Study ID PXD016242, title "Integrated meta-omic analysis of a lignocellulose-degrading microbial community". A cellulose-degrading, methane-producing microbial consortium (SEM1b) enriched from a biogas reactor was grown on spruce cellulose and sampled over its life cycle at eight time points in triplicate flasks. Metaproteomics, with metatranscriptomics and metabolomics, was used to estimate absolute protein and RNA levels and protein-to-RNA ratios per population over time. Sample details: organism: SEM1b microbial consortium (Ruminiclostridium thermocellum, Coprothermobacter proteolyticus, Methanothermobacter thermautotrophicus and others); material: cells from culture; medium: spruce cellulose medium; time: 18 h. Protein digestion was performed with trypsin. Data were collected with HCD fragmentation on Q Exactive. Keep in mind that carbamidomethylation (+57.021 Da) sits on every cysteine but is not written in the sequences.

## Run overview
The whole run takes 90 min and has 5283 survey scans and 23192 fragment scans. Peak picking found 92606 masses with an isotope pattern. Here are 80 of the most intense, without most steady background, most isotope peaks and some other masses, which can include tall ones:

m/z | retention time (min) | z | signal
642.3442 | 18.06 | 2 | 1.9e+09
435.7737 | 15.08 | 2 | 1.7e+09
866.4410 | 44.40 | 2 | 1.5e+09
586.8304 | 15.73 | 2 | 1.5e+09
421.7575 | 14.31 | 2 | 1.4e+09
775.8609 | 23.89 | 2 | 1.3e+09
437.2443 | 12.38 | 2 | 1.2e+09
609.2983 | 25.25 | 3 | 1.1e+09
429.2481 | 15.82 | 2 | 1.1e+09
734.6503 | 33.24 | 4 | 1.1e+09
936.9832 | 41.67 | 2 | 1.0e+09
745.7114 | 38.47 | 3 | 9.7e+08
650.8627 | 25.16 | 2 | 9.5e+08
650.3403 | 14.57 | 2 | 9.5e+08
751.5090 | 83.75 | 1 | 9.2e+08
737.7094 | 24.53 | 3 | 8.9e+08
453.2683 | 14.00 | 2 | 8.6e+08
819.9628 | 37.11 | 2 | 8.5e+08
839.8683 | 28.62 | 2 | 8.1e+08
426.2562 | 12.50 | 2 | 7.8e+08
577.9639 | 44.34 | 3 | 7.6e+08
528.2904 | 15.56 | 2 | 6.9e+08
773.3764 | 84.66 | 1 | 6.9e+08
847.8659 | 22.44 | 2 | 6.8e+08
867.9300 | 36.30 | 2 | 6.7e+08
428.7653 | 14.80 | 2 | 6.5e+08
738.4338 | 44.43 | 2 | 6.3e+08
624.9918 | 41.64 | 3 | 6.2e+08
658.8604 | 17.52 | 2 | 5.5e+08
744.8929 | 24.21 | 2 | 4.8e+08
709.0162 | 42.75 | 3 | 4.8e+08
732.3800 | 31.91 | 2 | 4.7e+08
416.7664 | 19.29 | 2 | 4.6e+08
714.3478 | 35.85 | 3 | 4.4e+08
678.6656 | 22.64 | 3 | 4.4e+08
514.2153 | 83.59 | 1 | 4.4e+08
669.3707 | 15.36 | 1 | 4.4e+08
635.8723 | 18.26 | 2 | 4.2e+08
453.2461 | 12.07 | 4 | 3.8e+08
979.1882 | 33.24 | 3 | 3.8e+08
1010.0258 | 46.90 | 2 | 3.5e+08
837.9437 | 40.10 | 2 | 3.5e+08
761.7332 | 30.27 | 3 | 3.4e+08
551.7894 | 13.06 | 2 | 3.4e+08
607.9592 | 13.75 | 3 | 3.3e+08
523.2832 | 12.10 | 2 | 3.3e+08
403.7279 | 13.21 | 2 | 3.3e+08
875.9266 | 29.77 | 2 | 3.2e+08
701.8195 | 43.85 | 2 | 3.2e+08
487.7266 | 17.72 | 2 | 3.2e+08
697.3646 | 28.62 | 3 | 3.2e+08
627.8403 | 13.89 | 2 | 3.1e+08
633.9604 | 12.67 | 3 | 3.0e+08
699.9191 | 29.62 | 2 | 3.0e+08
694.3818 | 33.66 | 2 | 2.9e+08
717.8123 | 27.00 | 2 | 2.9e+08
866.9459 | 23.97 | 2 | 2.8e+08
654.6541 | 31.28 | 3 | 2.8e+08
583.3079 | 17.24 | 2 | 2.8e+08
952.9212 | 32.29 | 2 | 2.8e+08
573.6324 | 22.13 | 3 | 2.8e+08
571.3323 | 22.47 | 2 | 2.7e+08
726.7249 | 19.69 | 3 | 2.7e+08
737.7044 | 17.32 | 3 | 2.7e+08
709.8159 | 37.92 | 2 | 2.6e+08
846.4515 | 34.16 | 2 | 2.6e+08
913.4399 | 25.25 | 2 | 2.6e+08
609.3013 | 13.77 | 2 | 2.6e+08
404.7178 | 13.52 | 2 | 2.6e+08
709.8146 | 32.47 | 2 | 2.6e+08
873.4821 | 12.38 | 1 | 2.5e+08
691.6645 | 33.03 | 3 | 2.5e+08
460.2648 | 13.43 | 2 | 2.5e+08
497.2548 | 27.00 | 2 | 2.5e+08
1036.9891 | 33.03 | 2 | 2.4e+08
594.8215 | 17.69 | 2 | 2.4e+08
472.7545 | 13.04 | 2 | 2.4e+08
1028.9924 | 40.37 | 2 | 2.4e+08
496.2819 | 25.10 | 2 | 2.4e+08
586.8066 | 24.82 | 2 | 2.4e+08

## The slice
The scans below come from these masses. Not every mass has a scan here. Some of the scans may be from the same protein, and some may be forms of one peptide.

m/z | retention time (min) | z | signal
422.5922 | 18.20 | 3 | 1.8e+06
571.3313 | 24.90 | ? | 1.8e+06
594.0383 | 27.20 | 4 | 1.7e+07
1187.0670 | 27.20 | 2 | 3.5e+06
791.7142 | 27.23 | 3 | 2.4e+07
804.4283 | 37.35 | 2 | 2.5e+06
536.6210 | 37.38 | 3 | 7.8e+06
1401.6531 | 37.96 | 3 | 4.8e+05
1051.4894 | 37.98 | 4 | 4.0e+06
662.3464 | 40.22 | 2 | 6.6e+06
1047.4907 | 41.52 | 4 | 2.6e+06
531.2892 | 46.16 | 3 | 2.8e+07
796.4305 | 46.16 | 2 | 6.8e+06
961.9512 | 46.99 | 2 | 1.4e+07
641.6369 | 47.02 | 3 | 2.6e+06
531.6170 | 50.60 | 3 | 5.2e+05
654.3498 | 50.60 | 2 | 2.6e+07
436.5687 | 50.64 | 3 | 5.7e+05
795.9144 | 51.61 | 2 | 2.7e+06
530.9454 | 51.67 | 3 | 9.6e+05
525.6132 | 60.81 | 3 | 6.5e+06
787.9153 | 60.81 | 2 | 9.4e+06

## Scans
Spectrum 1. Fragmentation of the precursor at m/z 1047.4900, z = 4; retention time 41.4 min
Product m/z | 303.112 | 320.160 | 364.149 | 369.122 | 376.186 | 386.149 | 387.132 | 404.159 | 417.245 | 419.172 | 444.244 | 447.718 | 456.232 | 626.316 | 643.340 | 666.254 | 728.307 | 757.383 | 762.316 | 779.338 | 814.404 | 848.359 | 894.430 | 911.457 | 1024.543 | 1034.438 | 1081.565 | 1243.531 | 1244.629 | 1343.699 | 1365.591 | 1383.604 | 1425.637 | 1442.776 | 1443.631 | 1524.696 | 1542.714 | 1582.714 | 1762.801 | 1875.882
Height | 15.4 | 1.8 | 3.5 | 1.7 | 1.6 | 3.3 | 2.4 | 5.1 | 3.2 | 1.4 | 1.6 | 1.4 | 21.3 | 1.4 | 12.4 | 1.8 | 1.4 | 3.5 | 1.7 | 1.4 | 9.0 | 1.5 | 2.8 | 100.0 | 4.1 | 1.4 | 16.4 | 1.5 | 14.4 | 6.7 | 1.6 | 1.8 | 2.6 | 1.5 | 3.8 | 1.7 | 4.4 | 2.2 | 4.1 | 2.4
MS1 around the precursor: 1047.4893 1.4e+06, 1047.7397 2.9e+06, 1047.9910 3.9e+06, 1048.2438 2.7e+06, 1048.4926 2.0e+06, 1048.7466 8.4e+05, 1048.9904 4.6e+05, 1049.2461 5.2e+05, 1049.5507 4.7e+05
Identified fragments:
- 417.25: y3 +LER
- 643.34: y5 +PE
- 757.38: y6 +N
- 814.40: y7 +G
- 911.46: y8 +P
- 456.23: y8^2
- 1024.54: y9 +I
- 1081.57: y10 +G
- 1244.63: y11 +Y
- 1343.70: y12 +V
- 303.11: b3 +NGM
- 404.16: b4 +T
- 666.25: b6 +FD
- 779.34: b7 +L
- 626.32: y5-NH3
- 894.43: y8-NH3
- 447.72: y8-NH3^2
- 386.15: b4-H2O
- 387.13: b4-NH3
- 762.32: b7-NH3
- 848.36: b8-H2O
- 1034.44: b9-H2O
- 1383.60: b12-H2O
- 320.16: int. VYG
- 364.15: int. TFD
- 376.19: int. FDL
- 728.31: int. PKEEED
Possible peptides: {"NGMTFDLSWYSVPKEEEDKEEETVVYGIPGNPELER": "very likely, 90%"}

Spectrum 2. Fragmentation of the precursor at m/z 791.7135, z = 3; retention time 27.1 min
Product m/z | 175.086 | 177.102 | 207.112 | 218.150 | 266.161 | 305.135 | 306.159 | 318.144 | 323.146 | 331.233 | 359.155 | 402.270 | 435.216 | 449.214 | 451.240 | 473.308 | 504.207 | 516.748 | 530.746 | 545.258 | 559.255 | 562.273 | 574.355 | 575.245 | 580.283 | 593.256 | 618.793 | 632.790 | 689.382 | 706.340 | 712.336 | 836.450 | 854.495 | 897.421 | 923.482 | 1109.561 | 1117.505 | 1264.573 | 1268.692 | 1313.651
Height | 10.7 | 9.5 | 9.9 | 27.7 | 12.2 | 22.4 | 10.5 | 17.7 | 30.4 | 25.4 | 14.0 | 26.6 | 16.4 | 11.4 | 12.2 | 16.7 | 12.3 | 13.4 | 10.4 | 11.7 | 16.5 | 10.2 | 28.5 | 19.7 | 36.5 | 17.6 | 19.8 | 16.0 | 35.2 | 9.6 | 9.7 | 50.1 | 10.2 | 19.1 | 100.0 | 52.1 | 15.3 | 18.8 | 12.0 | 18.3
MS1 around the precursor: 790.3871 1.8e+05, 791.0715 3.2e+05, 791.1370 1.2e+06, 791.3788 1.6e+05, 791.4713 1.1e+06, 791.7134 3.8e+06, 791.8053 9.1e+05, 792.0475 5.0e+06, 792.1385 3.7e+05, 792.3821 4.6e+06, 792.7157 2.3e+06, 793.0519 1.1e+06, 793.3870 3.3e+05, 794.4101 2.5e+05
Identified fragments:
- 218.15: y2 +AK
- 331.23: y3 +L
- 402.27: y4 +A
- 473.31: y5 +A
- 574.36: y6 +T
- 689.38: y7 +D
- 836.45: y8 +F
- 923.48: y9 +S
- 1109.56: y10 +W
- 1313.65: y12 +GF
- 323.15: b3 +NAH
- 451.24: b4 +K
- 580.28: b5 +E
- 897.42: b8 +PGY
- 449.21: b8^2
- 530.75: b9^2 +Y
- 1117.51: b10 +G
- 559.26: b10^2
- 1264.57: b11 +F
- 632.79: b11^2
- 305.14: b3-H2O
- 562.27: b5-H2O
- 266.16: int. HK
- 318.14: int. PGY
- 359.16: int. DTAA
Possible peptides: {"NAHKEPGYYGFWSFDTAALAK": "near certain, 99%"}

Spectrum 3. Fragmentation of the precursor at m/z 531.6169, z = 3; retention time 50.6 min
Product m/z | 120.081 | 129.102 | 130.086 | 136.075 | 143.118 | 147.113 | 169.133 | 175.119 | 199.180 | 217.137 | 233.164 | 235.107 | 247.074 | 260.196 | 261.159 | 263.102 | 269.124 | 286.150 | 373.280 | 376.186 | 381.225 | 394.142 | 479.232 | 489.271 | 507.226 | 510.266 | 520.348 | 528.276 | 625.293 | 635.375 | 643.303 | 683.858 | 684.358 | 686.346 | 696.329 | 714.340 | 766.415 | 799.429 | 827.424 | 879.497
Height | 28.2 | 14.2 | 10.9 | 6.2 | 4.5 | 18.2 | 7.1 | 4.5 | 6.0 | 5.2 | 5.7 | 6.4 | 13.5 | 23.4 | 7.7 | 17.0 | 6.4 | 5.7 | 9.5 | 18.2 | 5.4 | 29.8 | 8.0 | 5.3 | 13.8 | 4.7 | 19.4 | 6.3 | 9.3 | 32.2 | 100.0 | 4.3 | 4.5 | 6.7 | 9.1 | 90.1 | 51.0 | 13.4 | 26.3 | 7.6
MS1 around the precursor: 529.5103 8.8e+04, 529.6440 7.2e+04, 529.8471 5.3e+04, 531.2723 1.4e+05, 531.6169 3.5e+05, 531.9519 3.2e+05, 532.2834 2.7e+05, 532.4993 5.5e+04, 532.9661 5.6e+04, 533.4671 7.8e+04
Identified fragments:
- 147.11: y1 +K
- 260.20: y2 +L
- 373.28: y3 +L
- 520.35: y4 +F
- 635.38: y5 +D
- 766.42: y6 +M
- 879.50: y7 +L
- 286.15: b2 +Q(+0.98)R
- 528.28: b4 +IE
- 643.30: b5 +D
- 714.34: b6 +A
- 827.42: b7 +L
- 129.10: y1-H2O
- 130.09: y1-NH3
- 269.12: b2-NH3
- 381.23: b3-H2O
- 510.27: b4-H2O
- 625.29: b5-H2O
- 696.33: b6-H2O
- 686.35: a6
- 799.43: a7
- 233.16: int. FL-CO
- 235.11: int. DF-CO
- 247.07: int. MD
- 261.16: int. FL
- 263.10: int. DF
- 376.19: int. DFL
- 394.14: int. MDF
- 489.27: int. DFLL
- 507.23: int. LMDF
- 120.08: imm F
Possible peptides: {"Q(+0.98)RIEDALMDFLLK": "near certain, 99%"}

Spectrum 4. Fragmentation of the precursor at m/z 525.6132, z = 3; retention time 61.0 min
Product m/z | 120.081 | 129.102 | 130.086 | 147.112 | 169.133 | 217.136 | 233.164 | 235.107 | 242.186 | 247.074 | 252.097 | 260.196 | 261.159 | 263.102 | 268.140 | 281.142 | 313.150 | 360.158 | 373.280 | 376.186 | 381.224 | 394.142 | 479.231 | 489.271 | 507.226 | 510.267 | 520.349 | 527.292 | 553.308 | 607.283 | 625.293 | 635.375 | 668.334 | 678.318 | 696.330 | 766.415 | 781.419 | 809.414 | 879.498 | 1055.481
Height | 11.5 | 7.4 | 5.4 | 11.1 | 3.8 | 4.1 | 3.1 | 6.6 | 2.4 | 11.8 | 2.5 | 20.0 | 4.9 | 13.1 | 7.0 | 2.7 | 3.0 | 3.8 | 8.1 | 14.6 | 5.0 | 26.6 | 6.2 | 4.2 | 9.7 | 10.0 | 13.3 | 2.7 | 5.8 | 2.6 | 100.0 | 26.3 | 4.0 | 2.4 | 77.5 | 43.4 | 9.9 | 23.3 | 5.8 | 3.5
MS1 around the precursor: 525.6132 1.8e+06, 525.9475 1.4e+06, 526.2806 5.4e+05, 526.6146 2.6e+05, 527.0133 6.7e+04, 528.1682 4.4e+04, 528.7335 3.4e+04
Relative to scan 3, this peptide measures about 18.01 Da lighter. Shared peaks include that scan's y1, y2, y3, y4, y5, y6 and y7. Moved by the same mass: that scan's b2 to 268.14, b4 to 510.27, b5 to 625.29, b6 to 696.33, b7 to 809.41.
Identified fragments:
- 147.11: y1 +K
- 260.20: y2 +L
- 373.28: y3 +L
- 520.35: y4 +F
- 635.38: y5 +D
- 766.42: y6 +M
- 879.50: y7 +L
- 268.14: b2 +(-17.03)-QR
- 381.22: b3 +I
- 510.27: b4 +E
- 625.29: b5 +D
- 313.15: b5^2
- 696.33: b6 +A
- 809.41: b7 +L
- 1055.48: b9 +MD
- 129.10: y1-H2O
- 130.09: y1-NH3
- 242.19: y2-H2O
- 607.28: b5-H2O
- 678.32: b6-H2O
- 668.33: a6
- 781.42: a7
- 233.16: int. FL-CO
- 235.11: int. DF-CO
- 247.07: int. MD
- 261.16: int. FL
- 263.10: int. DF
- 360.16: int. LMD
- 376.19: int. DFL
- 394.14: int. MDF
- 489.27: int. DFLL
- 507.23: int. LMDF
- 120.08: imm F
Possible peptides: {"(-17.03)-QRIEDALMDFLLK": "near certain, 99%"}

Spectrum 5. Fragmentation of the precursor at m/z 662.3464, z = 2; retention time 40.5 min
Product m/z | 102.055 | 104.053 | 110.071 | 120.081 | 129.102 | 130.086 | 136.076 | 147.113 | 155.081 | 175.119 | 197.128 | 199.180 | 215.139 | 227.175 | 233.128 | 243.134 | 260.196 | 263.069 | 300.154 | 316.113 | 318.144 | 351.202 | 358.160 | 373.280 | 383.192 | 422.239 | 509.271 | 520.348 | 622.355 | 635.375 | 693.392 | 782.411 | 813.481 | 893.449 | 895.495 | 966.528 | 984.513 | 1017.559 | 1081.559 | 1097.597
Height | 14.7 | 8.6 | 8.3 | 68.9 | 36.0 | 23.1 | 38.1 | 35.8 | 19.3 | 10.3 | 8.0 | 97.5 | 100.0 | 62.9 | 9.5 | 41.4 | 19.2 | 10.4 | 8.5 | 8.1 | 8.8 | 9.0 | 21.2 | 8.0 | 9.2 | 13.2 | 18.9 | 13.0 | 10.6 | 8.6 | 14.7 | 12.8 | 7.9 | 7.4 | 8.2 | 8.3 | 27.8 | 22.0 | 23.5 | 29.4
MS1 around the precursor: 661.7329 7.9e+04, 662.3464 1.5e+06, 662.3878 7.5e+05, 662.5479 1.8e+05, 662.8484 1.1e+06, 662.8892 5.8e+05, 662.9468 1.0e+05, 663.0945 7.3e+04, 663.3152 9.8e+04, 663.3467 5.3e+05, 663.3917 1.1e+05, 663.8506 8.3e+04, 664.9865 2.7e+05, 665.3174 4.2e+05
Against scan 4, the neutral mass is about 251.14 Da lighter. The peaks in common include scan 4's y1, y2, y3, y4 and y5.
Identified fragments:
- 147.11: y1 +K
- 260.20: y2 +L
- 373.28: y3 +L
- 520.35: y4 +F
- 635.38: y5 +D
- 782.41: y6 +M(+15.99)
- 895.50: y7 +L
- 966.53: y8 +A
- 1081.56: y9 +D
- 243.13: b2 +IE
- 358.16: b3 +D
- 129.10: y1-H2O
- 130.09: y1-NH3
- 383.19: y6-NH3^2
- 1017.56: y9-CH4SO
- 215.14: a2
- 263.07: int. M(+15.99)D
- 300.15: int. DAL
- 316.11: int. EDA
- 102.06: imm E
- 104.05: imm M
- 120.08: imm F
Possible peptides: {"IEDALM(+15.99)DFLLK": "near certain, 99%"}
Likely co-fragmented peptide: ILLGSFALSAGFK/2 at m/z 662.39, with b2 227.18, y3 351.20, y4 422.24, y5 509.27, y6 622.36, y7 693.39, y10 984.51, y11 1097.60

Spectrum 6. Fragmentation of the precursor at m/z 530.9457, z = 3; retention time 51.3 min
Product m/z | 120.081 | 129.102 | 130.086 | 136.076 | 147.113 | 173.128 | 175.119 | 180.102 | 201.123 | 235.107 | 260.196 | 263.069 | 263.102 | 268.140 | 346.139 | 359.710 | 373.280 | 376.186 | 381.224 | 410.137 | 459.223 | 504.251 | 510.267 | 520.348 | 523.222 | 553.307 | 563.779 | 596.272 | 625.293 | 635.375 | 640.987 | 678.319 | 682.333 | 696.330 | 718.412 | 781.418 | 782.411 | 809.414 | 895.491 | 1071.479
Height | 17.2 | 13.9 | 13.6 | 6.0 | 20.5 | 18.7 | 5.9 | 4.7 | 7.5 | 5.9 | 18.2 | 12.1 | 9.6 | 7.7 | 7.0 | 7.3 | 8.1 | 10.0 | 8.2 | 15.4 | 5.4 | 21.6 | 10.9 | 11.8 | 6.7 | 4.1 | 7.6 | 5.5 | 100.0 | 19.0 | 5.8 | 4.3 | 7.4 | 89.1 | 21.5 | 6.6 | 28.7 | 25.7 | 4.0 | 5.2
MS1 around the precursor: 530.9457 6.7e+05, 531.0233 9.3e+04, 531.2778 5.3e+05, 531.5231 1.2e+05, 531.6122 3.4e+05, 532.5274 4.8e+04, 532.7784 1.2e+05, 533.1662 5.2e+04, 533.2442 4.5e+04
Relative to scan 4, this peptide measures about 16.00 Da heavier. Shared peaks include that scan's b5, b6, b7, y1, y2, y3, y4 and y5. Shifted by that mass: scan 4's b9 to 1071.48, y6 to 782.41, y7 to 895.49.
Identified fragments:
- 147.11: y1 +K
- 260.20: y2 +L
- 373.28: y3 +L
- 520.35: y4 +F
- 635.38: y5 +D
- 782.41: y6 +M(+15.99)
- 895.49: y7 +L
- 268.14: b2 +(-17.03)-QR
- 381.22: b3 +I
- 510.27: b4 +E
- 625.29: b5 +D
- 696.33: b6 +A
- 809.41: b7 +L
- 1071.48: b9 +M(+15.99)D
- 129.10: y1-H2O
- 130.09: y1-NH3
- 718.41: y6-CH4SO
- 678.32: b6-H2O
- 781.42: a7
- 235.11: int. DF-CO
- 263.07: int. M(+15.99)D
- 263.10: int. DF
- 376.19: int. DFL
- 410.14: int. M(+15.99)DF
- 523.22: int. LM(+15.99)DF
- 120.08: imm F
Possible peptides: {"(-17.03)-QRIEDALM(+15.99)DFLLK": "near certain, 99%"}

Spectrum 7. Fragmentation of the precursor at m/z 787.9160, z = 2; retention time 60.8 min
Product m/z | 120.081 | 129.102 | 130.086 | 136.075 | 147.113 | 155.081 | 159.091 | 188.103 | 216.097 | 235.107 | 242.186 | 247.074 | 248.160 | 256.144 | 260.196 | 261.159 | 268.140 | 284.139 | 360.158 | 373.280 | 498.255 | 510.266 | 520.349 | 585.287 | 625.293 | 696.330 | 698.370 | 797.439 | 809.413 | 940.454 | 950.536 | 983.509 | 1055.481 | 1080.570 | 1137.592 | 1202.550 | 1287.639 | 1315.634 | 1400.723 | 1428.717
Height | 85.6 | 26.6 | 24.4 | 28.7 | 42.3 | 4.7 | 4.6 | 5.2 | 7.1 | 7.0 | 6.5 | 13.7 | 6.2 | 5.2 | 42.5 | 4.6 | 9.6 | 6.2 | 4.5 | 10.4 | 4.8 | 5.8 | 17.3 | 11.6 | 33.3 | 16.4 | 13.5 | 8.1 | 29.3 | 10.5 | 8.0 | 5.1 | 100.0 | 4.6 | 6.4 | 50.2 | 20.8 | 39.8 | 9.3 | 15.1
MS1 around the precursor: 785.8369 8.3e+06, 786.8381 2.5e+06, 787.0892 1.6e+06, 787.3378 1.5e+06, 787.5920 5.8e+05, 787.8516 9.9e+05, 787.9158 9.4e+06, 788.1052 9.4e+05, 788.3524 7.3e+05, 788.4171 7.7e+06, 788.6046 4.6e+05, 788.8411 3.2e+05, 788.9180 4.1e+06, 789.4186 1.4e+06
The same neutral mass as scan 4, at another charge and at about the same time. Shared peaks include that scan's b5, b6, b7, b9, y1, y2, y3 and y4.
Identified fragments:
- 147.11: y1 +K
- 260.20: y2 +L
- 373.28: y3 +L
- 520.35: y4 +F
- 950.54: y8
- 268.14: b2 +(-17.03)-QR
- 510.27: b4 +IE
- 625.29: b5 +D
- 696.33: b6 +A
- 809.41: b7 +L
- 940.45: b8 +M
- 1055.48: b9 +D
- 1202.55: b10 +F
- 1315.63: b11 +L
- 1428.72: b12 +L
- 129.10: y1-H2O
- 130.09: y1-NH3
- 242.19: y2-H2O
- 1287.64: a11
- 1400.72: a12
- 247.07: int. MD
- 261.16: int. FL
- 360.16: int. LMD
- 120.08: imm F
Possible peptides: {"(-17.03)-QRIEDALMDFLLK": "near certain, 99%"}

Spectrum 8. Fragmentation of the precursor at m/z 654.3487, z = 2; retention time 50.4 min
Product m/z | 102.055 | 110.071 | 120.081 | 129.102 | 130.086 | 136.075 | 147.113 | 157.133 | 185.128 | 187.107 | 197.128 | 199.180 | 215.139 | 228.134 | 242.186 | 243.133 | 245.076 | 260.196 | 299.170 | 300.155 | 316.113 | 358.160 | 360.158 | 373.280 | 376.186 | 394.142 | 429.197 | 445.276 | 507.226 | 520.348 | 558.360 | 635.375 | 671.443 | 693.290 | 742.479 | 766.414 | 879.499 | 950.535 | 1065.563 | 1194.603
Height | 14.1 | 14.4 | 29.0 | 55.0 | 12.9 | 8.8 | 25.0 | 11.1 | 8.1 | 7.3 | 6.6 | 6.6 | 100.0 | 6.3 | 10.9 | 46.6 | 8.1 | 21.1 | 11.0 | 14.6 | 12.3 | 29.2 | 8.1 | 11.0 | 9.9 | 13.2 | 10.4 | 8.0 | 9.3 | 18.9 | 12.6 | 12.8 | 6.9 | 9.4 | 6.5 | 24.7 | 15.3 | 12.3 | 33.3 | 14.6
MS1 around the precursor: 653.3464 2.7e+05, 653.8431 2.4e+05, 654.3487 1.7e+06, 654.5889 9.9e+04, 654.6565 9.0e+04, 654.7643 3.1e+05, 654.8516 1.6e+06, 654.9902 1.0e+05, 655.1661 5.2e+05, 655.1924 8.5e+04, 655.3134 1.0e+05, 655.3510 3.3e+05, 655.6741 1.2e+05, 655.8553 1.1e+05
Against scan 5, the neutral mass is about 16.00 Da lighter. The peaks in common include scan 5's b2, b3, y1, y2, y3, y4 and y5. Shifted by that mass: scan 5's y6 to 766.41, y7 to 879.50, y8 to 950.54, y9 to 1065.56.
Identified fragments:
- 147.11: y1 +K
- 260.20: y2 +L
- 373.28: y3 +L
- 520.35: y4 +F
- 635.38: y5 +D
- 766.41: y6 +M
- 879.50: y7 +L
- 950.54: y8 +A
- 1065.56: y9 +D
- 1194.60: y10 +E
- 243.13: b2 +IE
- 358.16: b3 +D
- 429.20: b4 +A
- 129.10: y1-H2O
- 130.09: y1-NH3
- 242.19: y2-H2O
- 215.14: a2
- 157.13: int. AL-CO
- 185.13: int. AL
- 245.08: int. ED
- 300.16: int. DAL
- 316.11: int. EDA
- 360.16: int. LMD
- 376.19: int. DFL
- 394.14: int. MDF
- 507.23: int. LMDF
- 102.06: imm E
- 120.08: imm F
Possible peptides: {"IEDALMDFLLK": "near certain, 99%"}

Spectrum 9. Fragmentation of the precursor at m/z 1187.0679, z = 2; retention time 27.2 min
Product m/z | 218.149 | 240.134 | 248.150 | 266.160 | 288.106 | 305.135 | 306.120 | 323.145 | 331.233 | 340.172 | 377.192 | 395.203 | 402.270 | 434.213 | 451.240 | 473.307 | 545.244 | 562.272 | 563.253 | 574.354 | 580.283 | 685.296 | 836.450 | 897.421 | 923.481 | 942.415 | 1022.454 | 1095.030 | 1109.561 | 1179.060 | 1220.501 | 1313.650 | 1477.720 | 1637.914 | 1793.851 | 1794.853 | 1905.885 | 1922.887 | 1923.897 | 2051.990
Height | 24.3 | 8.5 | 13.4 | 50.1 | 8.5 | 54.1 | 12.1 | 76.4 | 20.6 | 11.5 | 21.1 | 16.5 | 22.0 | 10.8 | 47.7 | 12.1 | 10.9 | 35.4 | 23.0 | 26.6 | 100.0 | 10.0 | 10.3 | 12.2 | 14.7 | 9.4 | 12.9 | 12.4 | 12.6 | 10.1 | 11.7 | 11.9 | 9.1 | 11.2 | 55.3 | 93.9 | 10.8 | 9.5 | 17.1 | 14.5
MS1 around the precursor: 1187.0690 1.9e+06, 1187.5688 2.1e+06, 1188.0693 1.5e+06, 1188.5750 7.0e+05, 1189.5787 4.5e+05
Same neutral mass as scan 2, at another charge and at about the same time. Shared peaks include that scan's y3, y4, y5, y6, y8, y9, y10 and y12.
Identified fragments:
- 218.15: y2 +AK
- 331.23: y3 +L
- 402.27: y4 +A
- 473.31: y5 +A
- 574.35: y6 +T
- 836.45: y8 +FD
- 923.48: y9 +S
- 1109.56: y10 +W
- 1313.65: y12 +GF
- 1793.85: y16
- 1922.89: y17 +E
- 323.15: b3 +NAH
- 451.24: b4 +K
- 580.28: b5 +E
- 897.42: b8 +PGY
- 305.14: b3-H2O
- 306.12: b3-NH3
- 434.21: b4-NH3
- 562.27: b5-H2O
- 563.25: b5-NH3
- 266.16: int. HK
- 377.19: int. HKE-H2O
- 395.20: int. HKE
- 685.30: int. PGYYGF
- 1794.85: y16+i
- 1923.90: y17+i
Possible peptides: {"NAHKEPGYYGFWSFDTAALAK": "near certain, 99%"}

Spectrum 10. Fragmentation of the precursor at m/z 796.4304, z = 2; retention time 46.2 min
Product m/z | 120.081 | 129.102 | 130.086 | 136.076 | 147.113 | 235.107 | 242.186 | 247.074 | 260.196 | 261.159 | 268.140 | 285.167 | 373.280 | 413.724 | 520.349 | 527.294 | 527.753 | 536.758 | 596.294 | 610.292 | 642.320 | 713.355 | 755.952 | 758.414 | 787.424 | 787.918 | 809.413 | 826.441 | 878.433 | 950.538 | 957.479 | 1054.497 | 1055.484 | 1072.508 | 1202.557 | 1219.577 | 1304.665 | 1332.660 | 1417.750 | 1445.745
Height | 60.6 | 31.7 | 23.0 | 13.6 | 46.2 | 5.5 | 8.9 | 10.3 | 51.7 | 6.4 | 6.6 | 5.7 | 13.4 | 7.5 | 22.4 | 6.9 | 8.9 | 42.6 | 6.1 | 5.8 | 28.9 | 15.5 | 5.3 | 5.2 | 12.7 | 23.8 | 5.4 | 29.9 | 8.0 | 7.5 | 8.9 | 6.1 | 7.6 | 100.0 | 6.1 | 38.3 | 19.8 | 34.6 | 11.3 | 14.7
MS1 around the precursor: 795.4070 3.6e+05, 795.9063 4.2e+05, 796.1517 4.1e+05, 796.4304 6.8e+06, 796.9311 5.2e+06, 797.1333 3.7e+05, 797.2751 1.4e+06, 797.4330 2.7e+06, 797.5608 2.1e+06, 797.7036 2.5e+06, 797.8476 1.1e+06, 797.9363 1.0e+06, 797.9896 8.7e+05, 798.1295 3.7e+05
Compared with scan 3, the neutral mass is about 0.98 Da lighter. Shared peaks include scan 3's y1, y2, y3 and y4. Moved by the same mass: that scan's b2 to 285.17, b4 to 527.29, b5 to 642.32, b6 to 713.36, b7 to 826.44.
Identified fragments:
- 147.11: y1 +K
- 260.20: y2 +L
- 373.28: y3 +L
- 520.35: y4 +F
- 950.54: y8
- 285.17: b2 +QR
- 527.29: b4 +IE
- 642.32: b5 +D
- 713.36: b6 +A
- 826.44: b7 +L
- 413.72: b7^2
- 957.48: b8 +M
- 1072.51: b9 +D
- 536.76: b9^2
- 1219.58: b10 +F
- 610.29: b10^2
- 1332.66: b11 +L
- 1445.75: b12 +L
- 129.10: y1-H2O
- 130.09: y1-NH3
- 242.19: y2-H2O
- 268.14: b2-NH3
- 809.41: b7-NH3
- 1054.50: b9-H2O
- 1055.48: b9-NH3
- 527.75: b9-H2O^2
- 1202.56: b10-NH3
- 1304.67: a11
- 1417.75: a12
- 787.42: p-H2O^2
- 787.92: p-NH3^2
- 247.07: int. MD
- 261.16: int. FL
- 120.08: imm F
Possible peptides: {"QRIEDALMDFLLK": "near certain, 99%"}

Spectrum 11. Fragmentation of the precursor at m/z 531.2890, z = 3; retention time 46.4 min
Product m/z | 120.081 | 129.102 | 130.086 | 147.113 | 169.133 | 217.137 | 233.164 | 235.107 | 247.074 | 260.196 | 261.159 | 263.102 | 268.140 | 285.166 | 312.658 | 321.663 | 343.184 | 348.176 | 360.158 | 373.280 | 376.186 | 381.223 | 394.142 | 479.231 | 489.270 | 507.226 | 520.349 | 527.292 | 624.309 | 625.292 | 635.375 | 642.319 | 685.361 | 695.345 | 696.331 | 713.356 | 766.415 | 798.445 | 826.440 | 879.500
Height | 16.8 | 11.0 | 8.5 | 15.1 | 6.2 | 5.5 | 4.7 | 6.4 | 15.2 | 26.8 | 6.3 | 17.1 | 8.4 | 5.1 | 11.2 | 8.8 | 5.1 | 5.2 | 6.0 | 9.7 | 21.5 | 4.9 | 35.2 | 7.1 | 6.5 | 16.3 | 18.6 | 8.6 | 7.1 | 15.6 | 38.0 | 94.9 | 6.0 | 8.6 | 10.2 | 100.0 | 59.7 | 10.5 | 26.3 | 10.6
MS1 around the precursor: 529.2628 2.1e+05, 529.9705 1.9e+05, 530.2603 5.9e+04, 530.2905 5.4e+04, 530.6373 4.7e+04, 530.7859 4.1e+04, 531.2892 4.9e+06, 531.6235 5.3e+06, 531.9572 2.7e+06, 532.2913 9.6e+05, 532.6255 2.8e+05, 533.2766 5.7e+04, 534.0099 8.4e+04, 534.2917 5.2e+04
The same neutral mass as scan 10, at another charge and at about the same time. Recurring here: scan 10's b4, b5, b6, b7, y1, y2, y3 and y4.
Identified fragments:
- 147.11: y1 +K
- 260.20: y2 +L
- 373.28: y3 +L
- 520.35: y4 +F
- 635.38: y5 +D
- 766.42: y6 +M
- 879.50: y7 +L
- 285.17: b2 +QR
- 527.29: b4 +IE
- 642.32: b5 +D
- 321.66: b5^2
- 713.36: b6 +A
- 826.44: b7 +L
- 129.10: y1-H2O
- 130.09: y1-NH3
- 268.14: b2-NH3
- 381.22: b3-NH3
- 624.31: b5-H2O
- 625.29: b5-NH3
- 312.66: b5-H2O^2
- 695.35: b6-H2O
- 696.33: b6-NH3
- 348.18: b6-H2O^2
- 685.36: a6
- 798.45: a7
- 233.16: int. FL-CO
- 235.11: int. DF-CO
- 247.07: int. MD
- 261.16: int. FL
- 263.10: int. DF
- 360.16: int. LMD
- 376.19: int. DFL
- 394.14: int. MDF
- 489.27: int. DFLL
- 507.23: int. LMDF
- 120.08: imm F
Possible peptides: {"QRIEDALMDFLLK": "near certain, 99%"}

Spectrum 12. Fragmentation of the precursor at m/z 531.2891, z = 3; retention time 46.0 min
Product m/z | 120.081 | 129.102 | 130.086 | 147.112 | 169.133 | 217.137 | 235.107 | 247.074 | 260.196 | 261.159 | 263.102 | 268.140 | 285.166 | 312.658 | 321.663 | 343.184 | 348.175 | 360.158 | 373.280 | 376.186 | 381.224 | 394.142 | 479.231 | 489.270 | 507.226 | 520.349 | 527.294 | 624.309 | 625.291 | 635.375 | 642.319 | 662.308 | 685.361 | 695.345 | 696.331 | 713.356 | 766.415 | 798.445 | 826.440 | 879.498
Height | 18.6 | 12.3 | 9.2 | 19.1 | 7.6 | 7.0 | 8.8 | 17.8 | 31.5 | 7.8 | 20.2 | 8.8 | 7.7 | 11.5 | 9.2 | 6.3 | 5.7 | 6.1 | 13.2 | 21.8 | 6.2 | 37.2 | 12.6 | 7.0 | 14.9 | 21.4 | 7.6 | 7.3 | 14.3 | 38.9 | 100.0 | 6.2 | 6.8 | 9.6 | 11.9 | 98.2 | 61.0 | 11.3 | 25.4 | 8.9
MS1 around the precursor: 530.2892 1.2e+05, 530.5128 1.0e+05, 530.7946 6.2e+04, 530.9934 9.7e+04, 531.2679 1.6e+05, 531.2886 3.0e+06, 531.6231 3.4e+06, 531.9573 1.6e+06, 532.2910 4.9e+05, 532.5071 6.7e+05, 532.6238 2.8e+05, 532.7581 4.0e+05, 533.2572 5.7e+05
Same precursor as scan 11 and at about the same time. Shared peaks include scan 11's b7, y1, y2, y3, y4, y5, y6 and y7.
Identified fragments:
- 147.11: y1 +K
- 260.20: y2 +L
- 373.28: y3 +L
- 520.35: y4 +F
- 635.38: y5 +D
- 766.42: y6 +M
- 879.50: y7 +L
- 285.17: b2 +QR
- 527.29: b4 +IE
- 642.32: b5 +D
- 321.66: b5^2
- 713.36: b6 +A
- 826.44: b7 +L
- 129.10: y1-H2O
- 130.09: y1-NH3
- 268.14: b2-NH3
- 381.22: b3-NH3
- 624.31: b5-H2O
- 625.29: b5-NH3
- 312.66: b5-H2O^2
- 695.35: b6-H2O
- 696.33: b6-NH3
- 348.18: b6-H2O^2
- 685.36: a6
- 798.45: a7
- 235.11: int. DF-CO
- 247.07: int. MD
- 261.16: int. FL
- 263.10: int. DF
- 360.16: int. LMD
- 376.19: int. DFL
- 394.14: int. MDF
- 489.27: int. DFLL
- 507.23: int. LMDF
- 120.08: imm F
Possible peptides: {"QRIEDALMDFLLK": "near certain, 99%"}

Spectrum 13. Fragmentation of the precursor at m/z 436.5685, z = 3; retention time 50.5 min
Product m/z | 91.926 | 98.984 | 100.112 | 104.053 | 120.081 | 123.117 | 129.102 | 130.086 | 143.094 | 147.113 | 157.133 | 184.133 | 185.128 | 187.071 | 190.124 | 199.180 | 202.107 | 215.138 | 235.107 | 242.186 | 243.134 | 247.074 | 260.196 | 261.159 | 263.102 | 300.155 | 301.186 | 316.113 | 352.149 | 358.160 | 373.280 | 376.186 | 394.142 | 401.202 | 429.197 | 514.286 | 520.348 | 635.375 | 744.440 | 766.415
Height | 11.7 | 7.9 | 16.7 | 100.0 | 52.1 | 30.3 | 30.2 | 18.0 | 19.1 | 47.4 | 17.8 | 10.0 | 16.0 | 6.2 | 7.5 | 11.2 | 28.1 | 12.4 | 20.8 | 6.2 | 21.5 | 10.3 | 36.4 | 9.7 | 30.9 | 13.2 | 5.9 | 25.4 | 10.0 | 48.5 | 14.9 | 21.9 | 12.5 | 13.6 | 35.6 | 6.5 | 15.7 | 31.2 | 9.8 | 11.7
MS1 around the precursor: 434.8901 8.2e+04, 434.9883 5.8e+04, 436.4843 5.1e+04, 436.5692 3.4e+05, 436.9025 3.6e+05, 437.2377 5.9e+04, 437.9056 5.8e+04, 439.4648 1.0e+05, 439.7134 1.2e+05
Same neutral mass as scan 8, at another charge and at about the same time. The peaks in common include that scan's b3, b4, y1, y2, y3, y4, y5 and y6.
Identified fragments:
- 147.11: y1 +K
- 260.20: y2 +L
- 373.28: y3 +L
- 520.35: y4 +F
- 635.38: y5 +D
- 766.42: y6 +M
- 243.13: b2 +IE
- 358.16: b3 +D
- 429.20: b4 +A
- 129.10: y1-H2O
- 130.09: y1-NH3
- 242.19: y2-H2O
- 215.14: a2
- 401.20: a4
- 157.13: int. AL-CO
- 185.13: int. AL
- 187.07: int. DA
- 235.11: int. DF-CO
- 247.07: int. MD
- 261.16: int. FL
- 263.10: int. DF
- 300.16: int. DAL
- 316.11: int. EDA
- 376.19: int. DFL
- 394.14: int. MDF
- 104.05: imm M
- 120.08: imm F
Possible peptides: {"IEDALMDFLLK": "near certain, 99%"}

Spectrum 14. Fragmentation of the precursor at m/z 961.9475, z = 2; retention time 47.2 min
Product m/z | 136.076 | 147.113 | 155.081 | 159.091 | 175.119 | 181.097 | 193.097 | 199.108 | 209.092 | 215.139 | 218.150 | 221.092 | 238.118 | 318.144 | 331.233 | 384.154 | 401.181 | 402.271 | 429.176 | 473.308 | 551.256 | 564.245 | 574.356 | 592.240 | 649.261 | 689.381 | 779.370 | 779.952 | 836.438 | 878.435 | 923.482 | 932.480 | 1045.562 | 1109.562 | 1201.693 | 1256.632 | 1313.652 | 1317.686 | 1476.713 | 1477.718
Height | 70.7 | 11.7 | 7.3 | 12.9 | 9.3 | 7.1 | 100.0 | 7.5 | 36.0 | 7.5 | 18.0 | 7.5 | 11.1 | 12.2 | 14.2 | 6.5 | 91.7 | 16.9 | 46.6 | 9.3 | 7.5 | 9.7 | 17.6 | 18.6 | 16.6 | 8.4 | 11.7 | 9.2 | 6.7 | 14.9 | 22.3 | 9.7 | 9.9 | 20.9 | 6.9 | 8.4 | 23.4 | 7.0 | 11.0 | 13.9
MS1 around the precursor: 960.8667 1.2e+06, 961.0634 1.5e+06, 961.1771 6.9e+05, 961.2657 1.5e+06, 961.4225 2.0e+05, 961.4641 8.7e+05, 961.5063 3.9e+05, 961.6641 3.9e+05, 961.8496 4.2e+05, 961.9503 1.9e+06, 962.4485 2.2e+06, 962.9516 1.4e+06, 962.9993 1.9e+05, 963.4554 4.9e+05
Relative to scan 2, the neutral mass is about 450.24 Da lighter. Recurring here: that scan's y3, y4, y5, y6, y7, y9, y10 and y12.
Identified fragments:
- 147.11: y1 +K
- 218.15: y2 +A
- 331.23: y3 +L
- 402.27: y4 +A
- 473.31: y5 +A
- 574.36: y6 +T
- 689.38: y7 +D
- 923.48: y9 +SF
- 1109.56: y10 +W
- 1256.63: y11 +F
- 1313.65: y12 +G
- 1476.71: y13 +Y
- 209.09: b2-H2O
- 429.18: b4-H2O
- 592.24: b5-H2O
- 649.26: b6-H2O
- 199.11: a2
- 155.08: int. PG
- 193.10: int. GY-CO
- 221.09: int. GY
- 318.14: int. PGY
- 384.15: int. GYY
- 136.08: imm Y
- 159.09: imm W
- 1477.72: y13+i
Possible peptides: {"EPGYYGFWSFDTAALAK": "near certain, 99%"}

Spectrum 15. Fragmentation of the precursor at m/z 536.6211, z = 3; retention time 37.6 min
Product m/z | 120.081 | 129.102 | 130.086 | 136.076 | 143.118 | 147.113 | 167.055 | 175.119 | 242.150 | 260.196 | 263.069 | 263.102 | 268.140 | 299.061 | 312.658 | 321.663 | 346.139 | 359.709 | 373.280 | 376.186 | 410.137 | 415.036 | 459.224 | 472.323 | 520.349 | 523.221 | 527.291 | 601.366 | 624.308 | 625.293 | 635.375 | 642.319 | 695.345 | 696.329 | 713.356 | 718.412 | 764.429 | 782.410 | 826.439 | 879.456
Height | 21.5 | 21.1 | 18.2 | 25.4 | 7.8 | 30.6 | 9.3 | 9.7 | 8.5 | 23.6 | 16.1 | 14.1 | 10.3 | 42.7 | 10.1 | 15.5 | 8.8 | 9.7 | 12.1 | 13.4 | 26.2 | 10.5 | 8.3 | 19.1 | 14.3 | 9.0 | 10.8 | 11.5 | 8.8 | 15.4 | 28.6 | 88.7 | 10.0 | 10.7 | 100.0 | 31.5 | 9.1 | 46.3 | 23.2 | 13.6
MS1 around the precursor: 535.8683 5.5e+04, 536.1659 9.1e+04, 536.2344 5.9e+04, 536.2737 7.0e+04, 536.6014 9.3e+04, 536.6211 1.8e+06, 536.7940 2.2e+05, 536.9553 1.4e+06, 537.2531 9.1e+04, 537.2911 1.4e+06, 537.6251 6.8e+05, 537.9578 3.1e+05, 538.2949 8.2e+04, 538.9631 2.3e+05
Against scan 10, this peptide measures about 16.00 Da heavier. Recurring here: that scan's b4, b5, b6, b7, y1, y2, y3 and y4.
Identified fragments:
- 147.11: y1 +K
- 260.20: y2 +L
- 373.28: y3 +L
- 520.35: y4 +F
- 635.38: y5 +D
- 782.41: y6 +M(+15.99)
- 527.29: b4
- 642.32: b5 +D
- 321.66: b5^2
- 713.36: b6 +A
- 826.44: b7 +L
- 129.10: y1-H2O
- 130.09: y1-NH3
- 718.41: y6-CH4SO
- 268.14: b2-NH3
- 624.31: b5-H2O
- 625.29: b5-NH3
- 312.66: b5-H2O^2
- 695.35: b6-H2O
- 696.33: b6-NH3
- 263.07: int. M(+15.99)D
- 263.10: int. DF
- 376.19: int. DFL
- 410.14: int. M(+15.99)DF
- 523.22: int. LM(+15.99)DF
- 120.08: imm F
Possible peptides: {"QRIEDALM(+15.99)DFLLK": "near certain, 99%"}

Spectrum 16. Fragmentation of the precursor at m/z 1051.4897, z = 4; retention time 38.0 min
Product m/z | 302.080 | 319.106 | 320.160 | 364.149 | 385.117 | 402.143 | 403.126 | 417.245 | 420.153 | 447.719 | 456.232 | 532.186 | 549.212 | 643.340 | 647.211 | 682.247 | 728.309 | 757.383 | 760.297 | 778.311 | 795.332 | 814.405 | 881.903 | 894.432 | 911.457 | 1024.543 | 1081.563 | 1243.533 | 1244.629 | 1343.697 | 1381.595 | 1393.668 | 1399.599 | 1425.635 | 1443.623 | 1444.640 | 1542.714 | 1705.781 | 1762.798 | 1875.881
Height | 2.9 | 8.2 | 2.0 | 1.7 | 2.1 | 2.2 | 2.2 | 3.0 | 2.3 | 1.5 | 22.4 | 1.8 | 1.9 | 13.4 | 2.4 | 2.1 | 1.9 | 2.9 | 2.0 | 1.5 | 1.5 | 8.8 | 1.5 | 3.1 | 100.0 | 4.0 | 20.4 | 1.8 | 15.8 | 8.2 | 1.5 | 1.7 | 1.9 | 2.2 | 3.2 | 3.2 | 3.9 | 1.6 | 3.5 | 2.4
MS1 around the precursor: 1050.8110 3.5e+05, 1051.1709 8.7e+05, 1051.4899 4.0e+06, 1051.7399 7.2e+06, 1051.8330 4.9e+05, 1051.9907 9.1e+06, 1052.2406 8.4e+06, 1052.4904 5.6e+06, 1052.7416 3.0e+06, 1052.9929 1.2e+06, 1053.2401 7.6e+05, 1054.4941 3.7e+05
Against scan 1, the neutral mass is about 16.00 Da heavier. Shared peaks include scan 1's y6, y7, y8, y8^2, y9, y10, y11 and y12. Moved by the same mass: scan 1's b3 to 319.11, b4 to 420.15, b6 to 682.25, b7 to 795.33.
Identified fragments:
- 417.25: y3 +LER
- 643.34: y5 +PE
- 757.38: y6 +N
- 814.41: y7 +G
- 911.46: y8 +P
- 456.23: y8^2
- 1024.54: y9 +I
- 1081.56: y10 +G
- 1244.63: y11 +Y
- 1343.70: y12 +V
- 1393.67: y24^2
- 319.11: b3 +NGM(+15.99)
- 420.15: b4 +T
- 682.25: b6 +FD
- 795.33: b7 +L
- 894.43: y8-NH3
- 447.72: y8-NH3^2
- 302.08: b3-NH3
- 402.14: b4-H2O
- 403.13: b4-NH3
- 549.21: b5-H2O
- 778.31: b7-NH3
- 1399.60: b12-H2O
- 320.16: int. VYG
- 364.15: int. TFD
- 728.31: int. PKEEED
Possible peptides: {"NGM(+15.99)TFDLSWYSVPKEEEDKEEETVVYGIPGNPELER": "very likely, 90%"}

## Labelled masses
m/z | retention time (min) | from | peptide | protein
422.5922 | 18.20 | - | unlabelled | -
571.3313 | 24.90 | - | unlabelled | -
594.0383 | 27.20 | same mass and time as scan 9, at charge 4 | NAHKEPGYYGFWSFDTAALAK | DUF1911 domain-containing protein (A3DJC5)
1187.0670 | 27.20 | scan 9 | NAHKEPGYYGFWSFDTAALAK | DUF1911 domain-containing protein (A3DJC5)
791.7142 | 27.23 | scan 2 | NAHKEPGYYGFWSFDTAALAK | DUF1911 domain-containing protein (A3DJC5)
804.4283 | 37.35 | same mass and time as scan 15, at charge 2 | QRIEDALM(+15.99)DFLLK | DUF1911 domain-containing protein (A3DJC5)
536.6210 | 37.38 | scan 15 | QRIEDALM(+15.99)DFLLK | DUF1911 domain-containing protein (A3DJC5)
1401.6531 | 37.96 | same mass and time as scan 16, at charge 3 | NGM(+15.99)TFDLSWYSVPKEEEDKEEETVVYGIPGNPELER | DUF1911 domain-containing protein (A3DJC5)
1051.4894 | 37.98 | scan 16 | NGM(+15.99)TFDLSWYSVPKEEEDKEEETVVYGIPGNPELER | DUF1911 domain-containing protein (A3DJC5)
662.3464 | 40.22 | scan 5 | IEDALM(+15.99)DFLLK | DUF1911 domain-containing protein (A3DJC5)
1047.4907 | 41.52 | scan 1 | NGMTFDLSWYSVPKEEEDKEEETVVYGIPGNPELER | DUF1911 domain-containing protein (A3DJC5)
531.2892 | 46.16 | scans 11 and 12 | QRIEDALMDFLLK | DUF1911 domain-containing protein (A3DJC5)
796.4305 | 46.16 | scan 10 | QRIEDALMDFLLK | DUF1911 domain-containing protein (A3DJC5)
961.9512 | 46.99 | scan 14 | EPGYYGFWSFDTAALAK | DUF1911 domain-containing protein (A3DJC5)
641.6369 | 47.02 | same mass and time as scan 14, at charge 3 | EPGYYGFWSFDTAALAK | DUF1911 domain-containing protein (A3DJC5)
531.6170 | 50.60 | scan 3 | Q(+0.98)RIEDALMDFLLK | DUF1911 domain-containing protein (A3DJC5)
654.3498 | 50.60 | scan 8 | IEDALMDFLLK | DUF1911 domain-containing protein (A3DJC5)
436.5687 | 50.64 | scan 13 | IEDALMDFLLK | DUF1911 domain-containing protein (A3DJC5)
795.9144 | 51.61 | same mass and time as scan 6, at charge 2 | (-17.03)-QRIEDALM(+15.99)DFLLK | DUF1911 domain-containing protein (A3DJC5)
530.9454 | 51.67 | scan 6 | (-17.03)-QRIEDALM(+15.99)DFLLK | DUF1911 domain-containing protein (A3DJC5)
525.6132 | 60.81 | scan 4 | (-17.03)-QRIEDALMDFLLK | DUF1911 domain-containing protein (A3DJC5)
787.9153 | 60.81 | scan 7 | (-17.03)-QRIEDALMDFLLK | DUF1911 domain-containing protein (A3DJC5)

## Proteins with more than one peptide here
- Scans 1, 2, 3, 4, 5, 6, 7, 8, 9, 10, 11, 12, 13, 14, 15 and 16: 5 peptides of DUF1911 domain-containing protein (Cthe_2855, A3DJC5, Acetivibrio thermocellus). These scans cover residues 130-142, 203-223 and 247-282 of its 412 residues.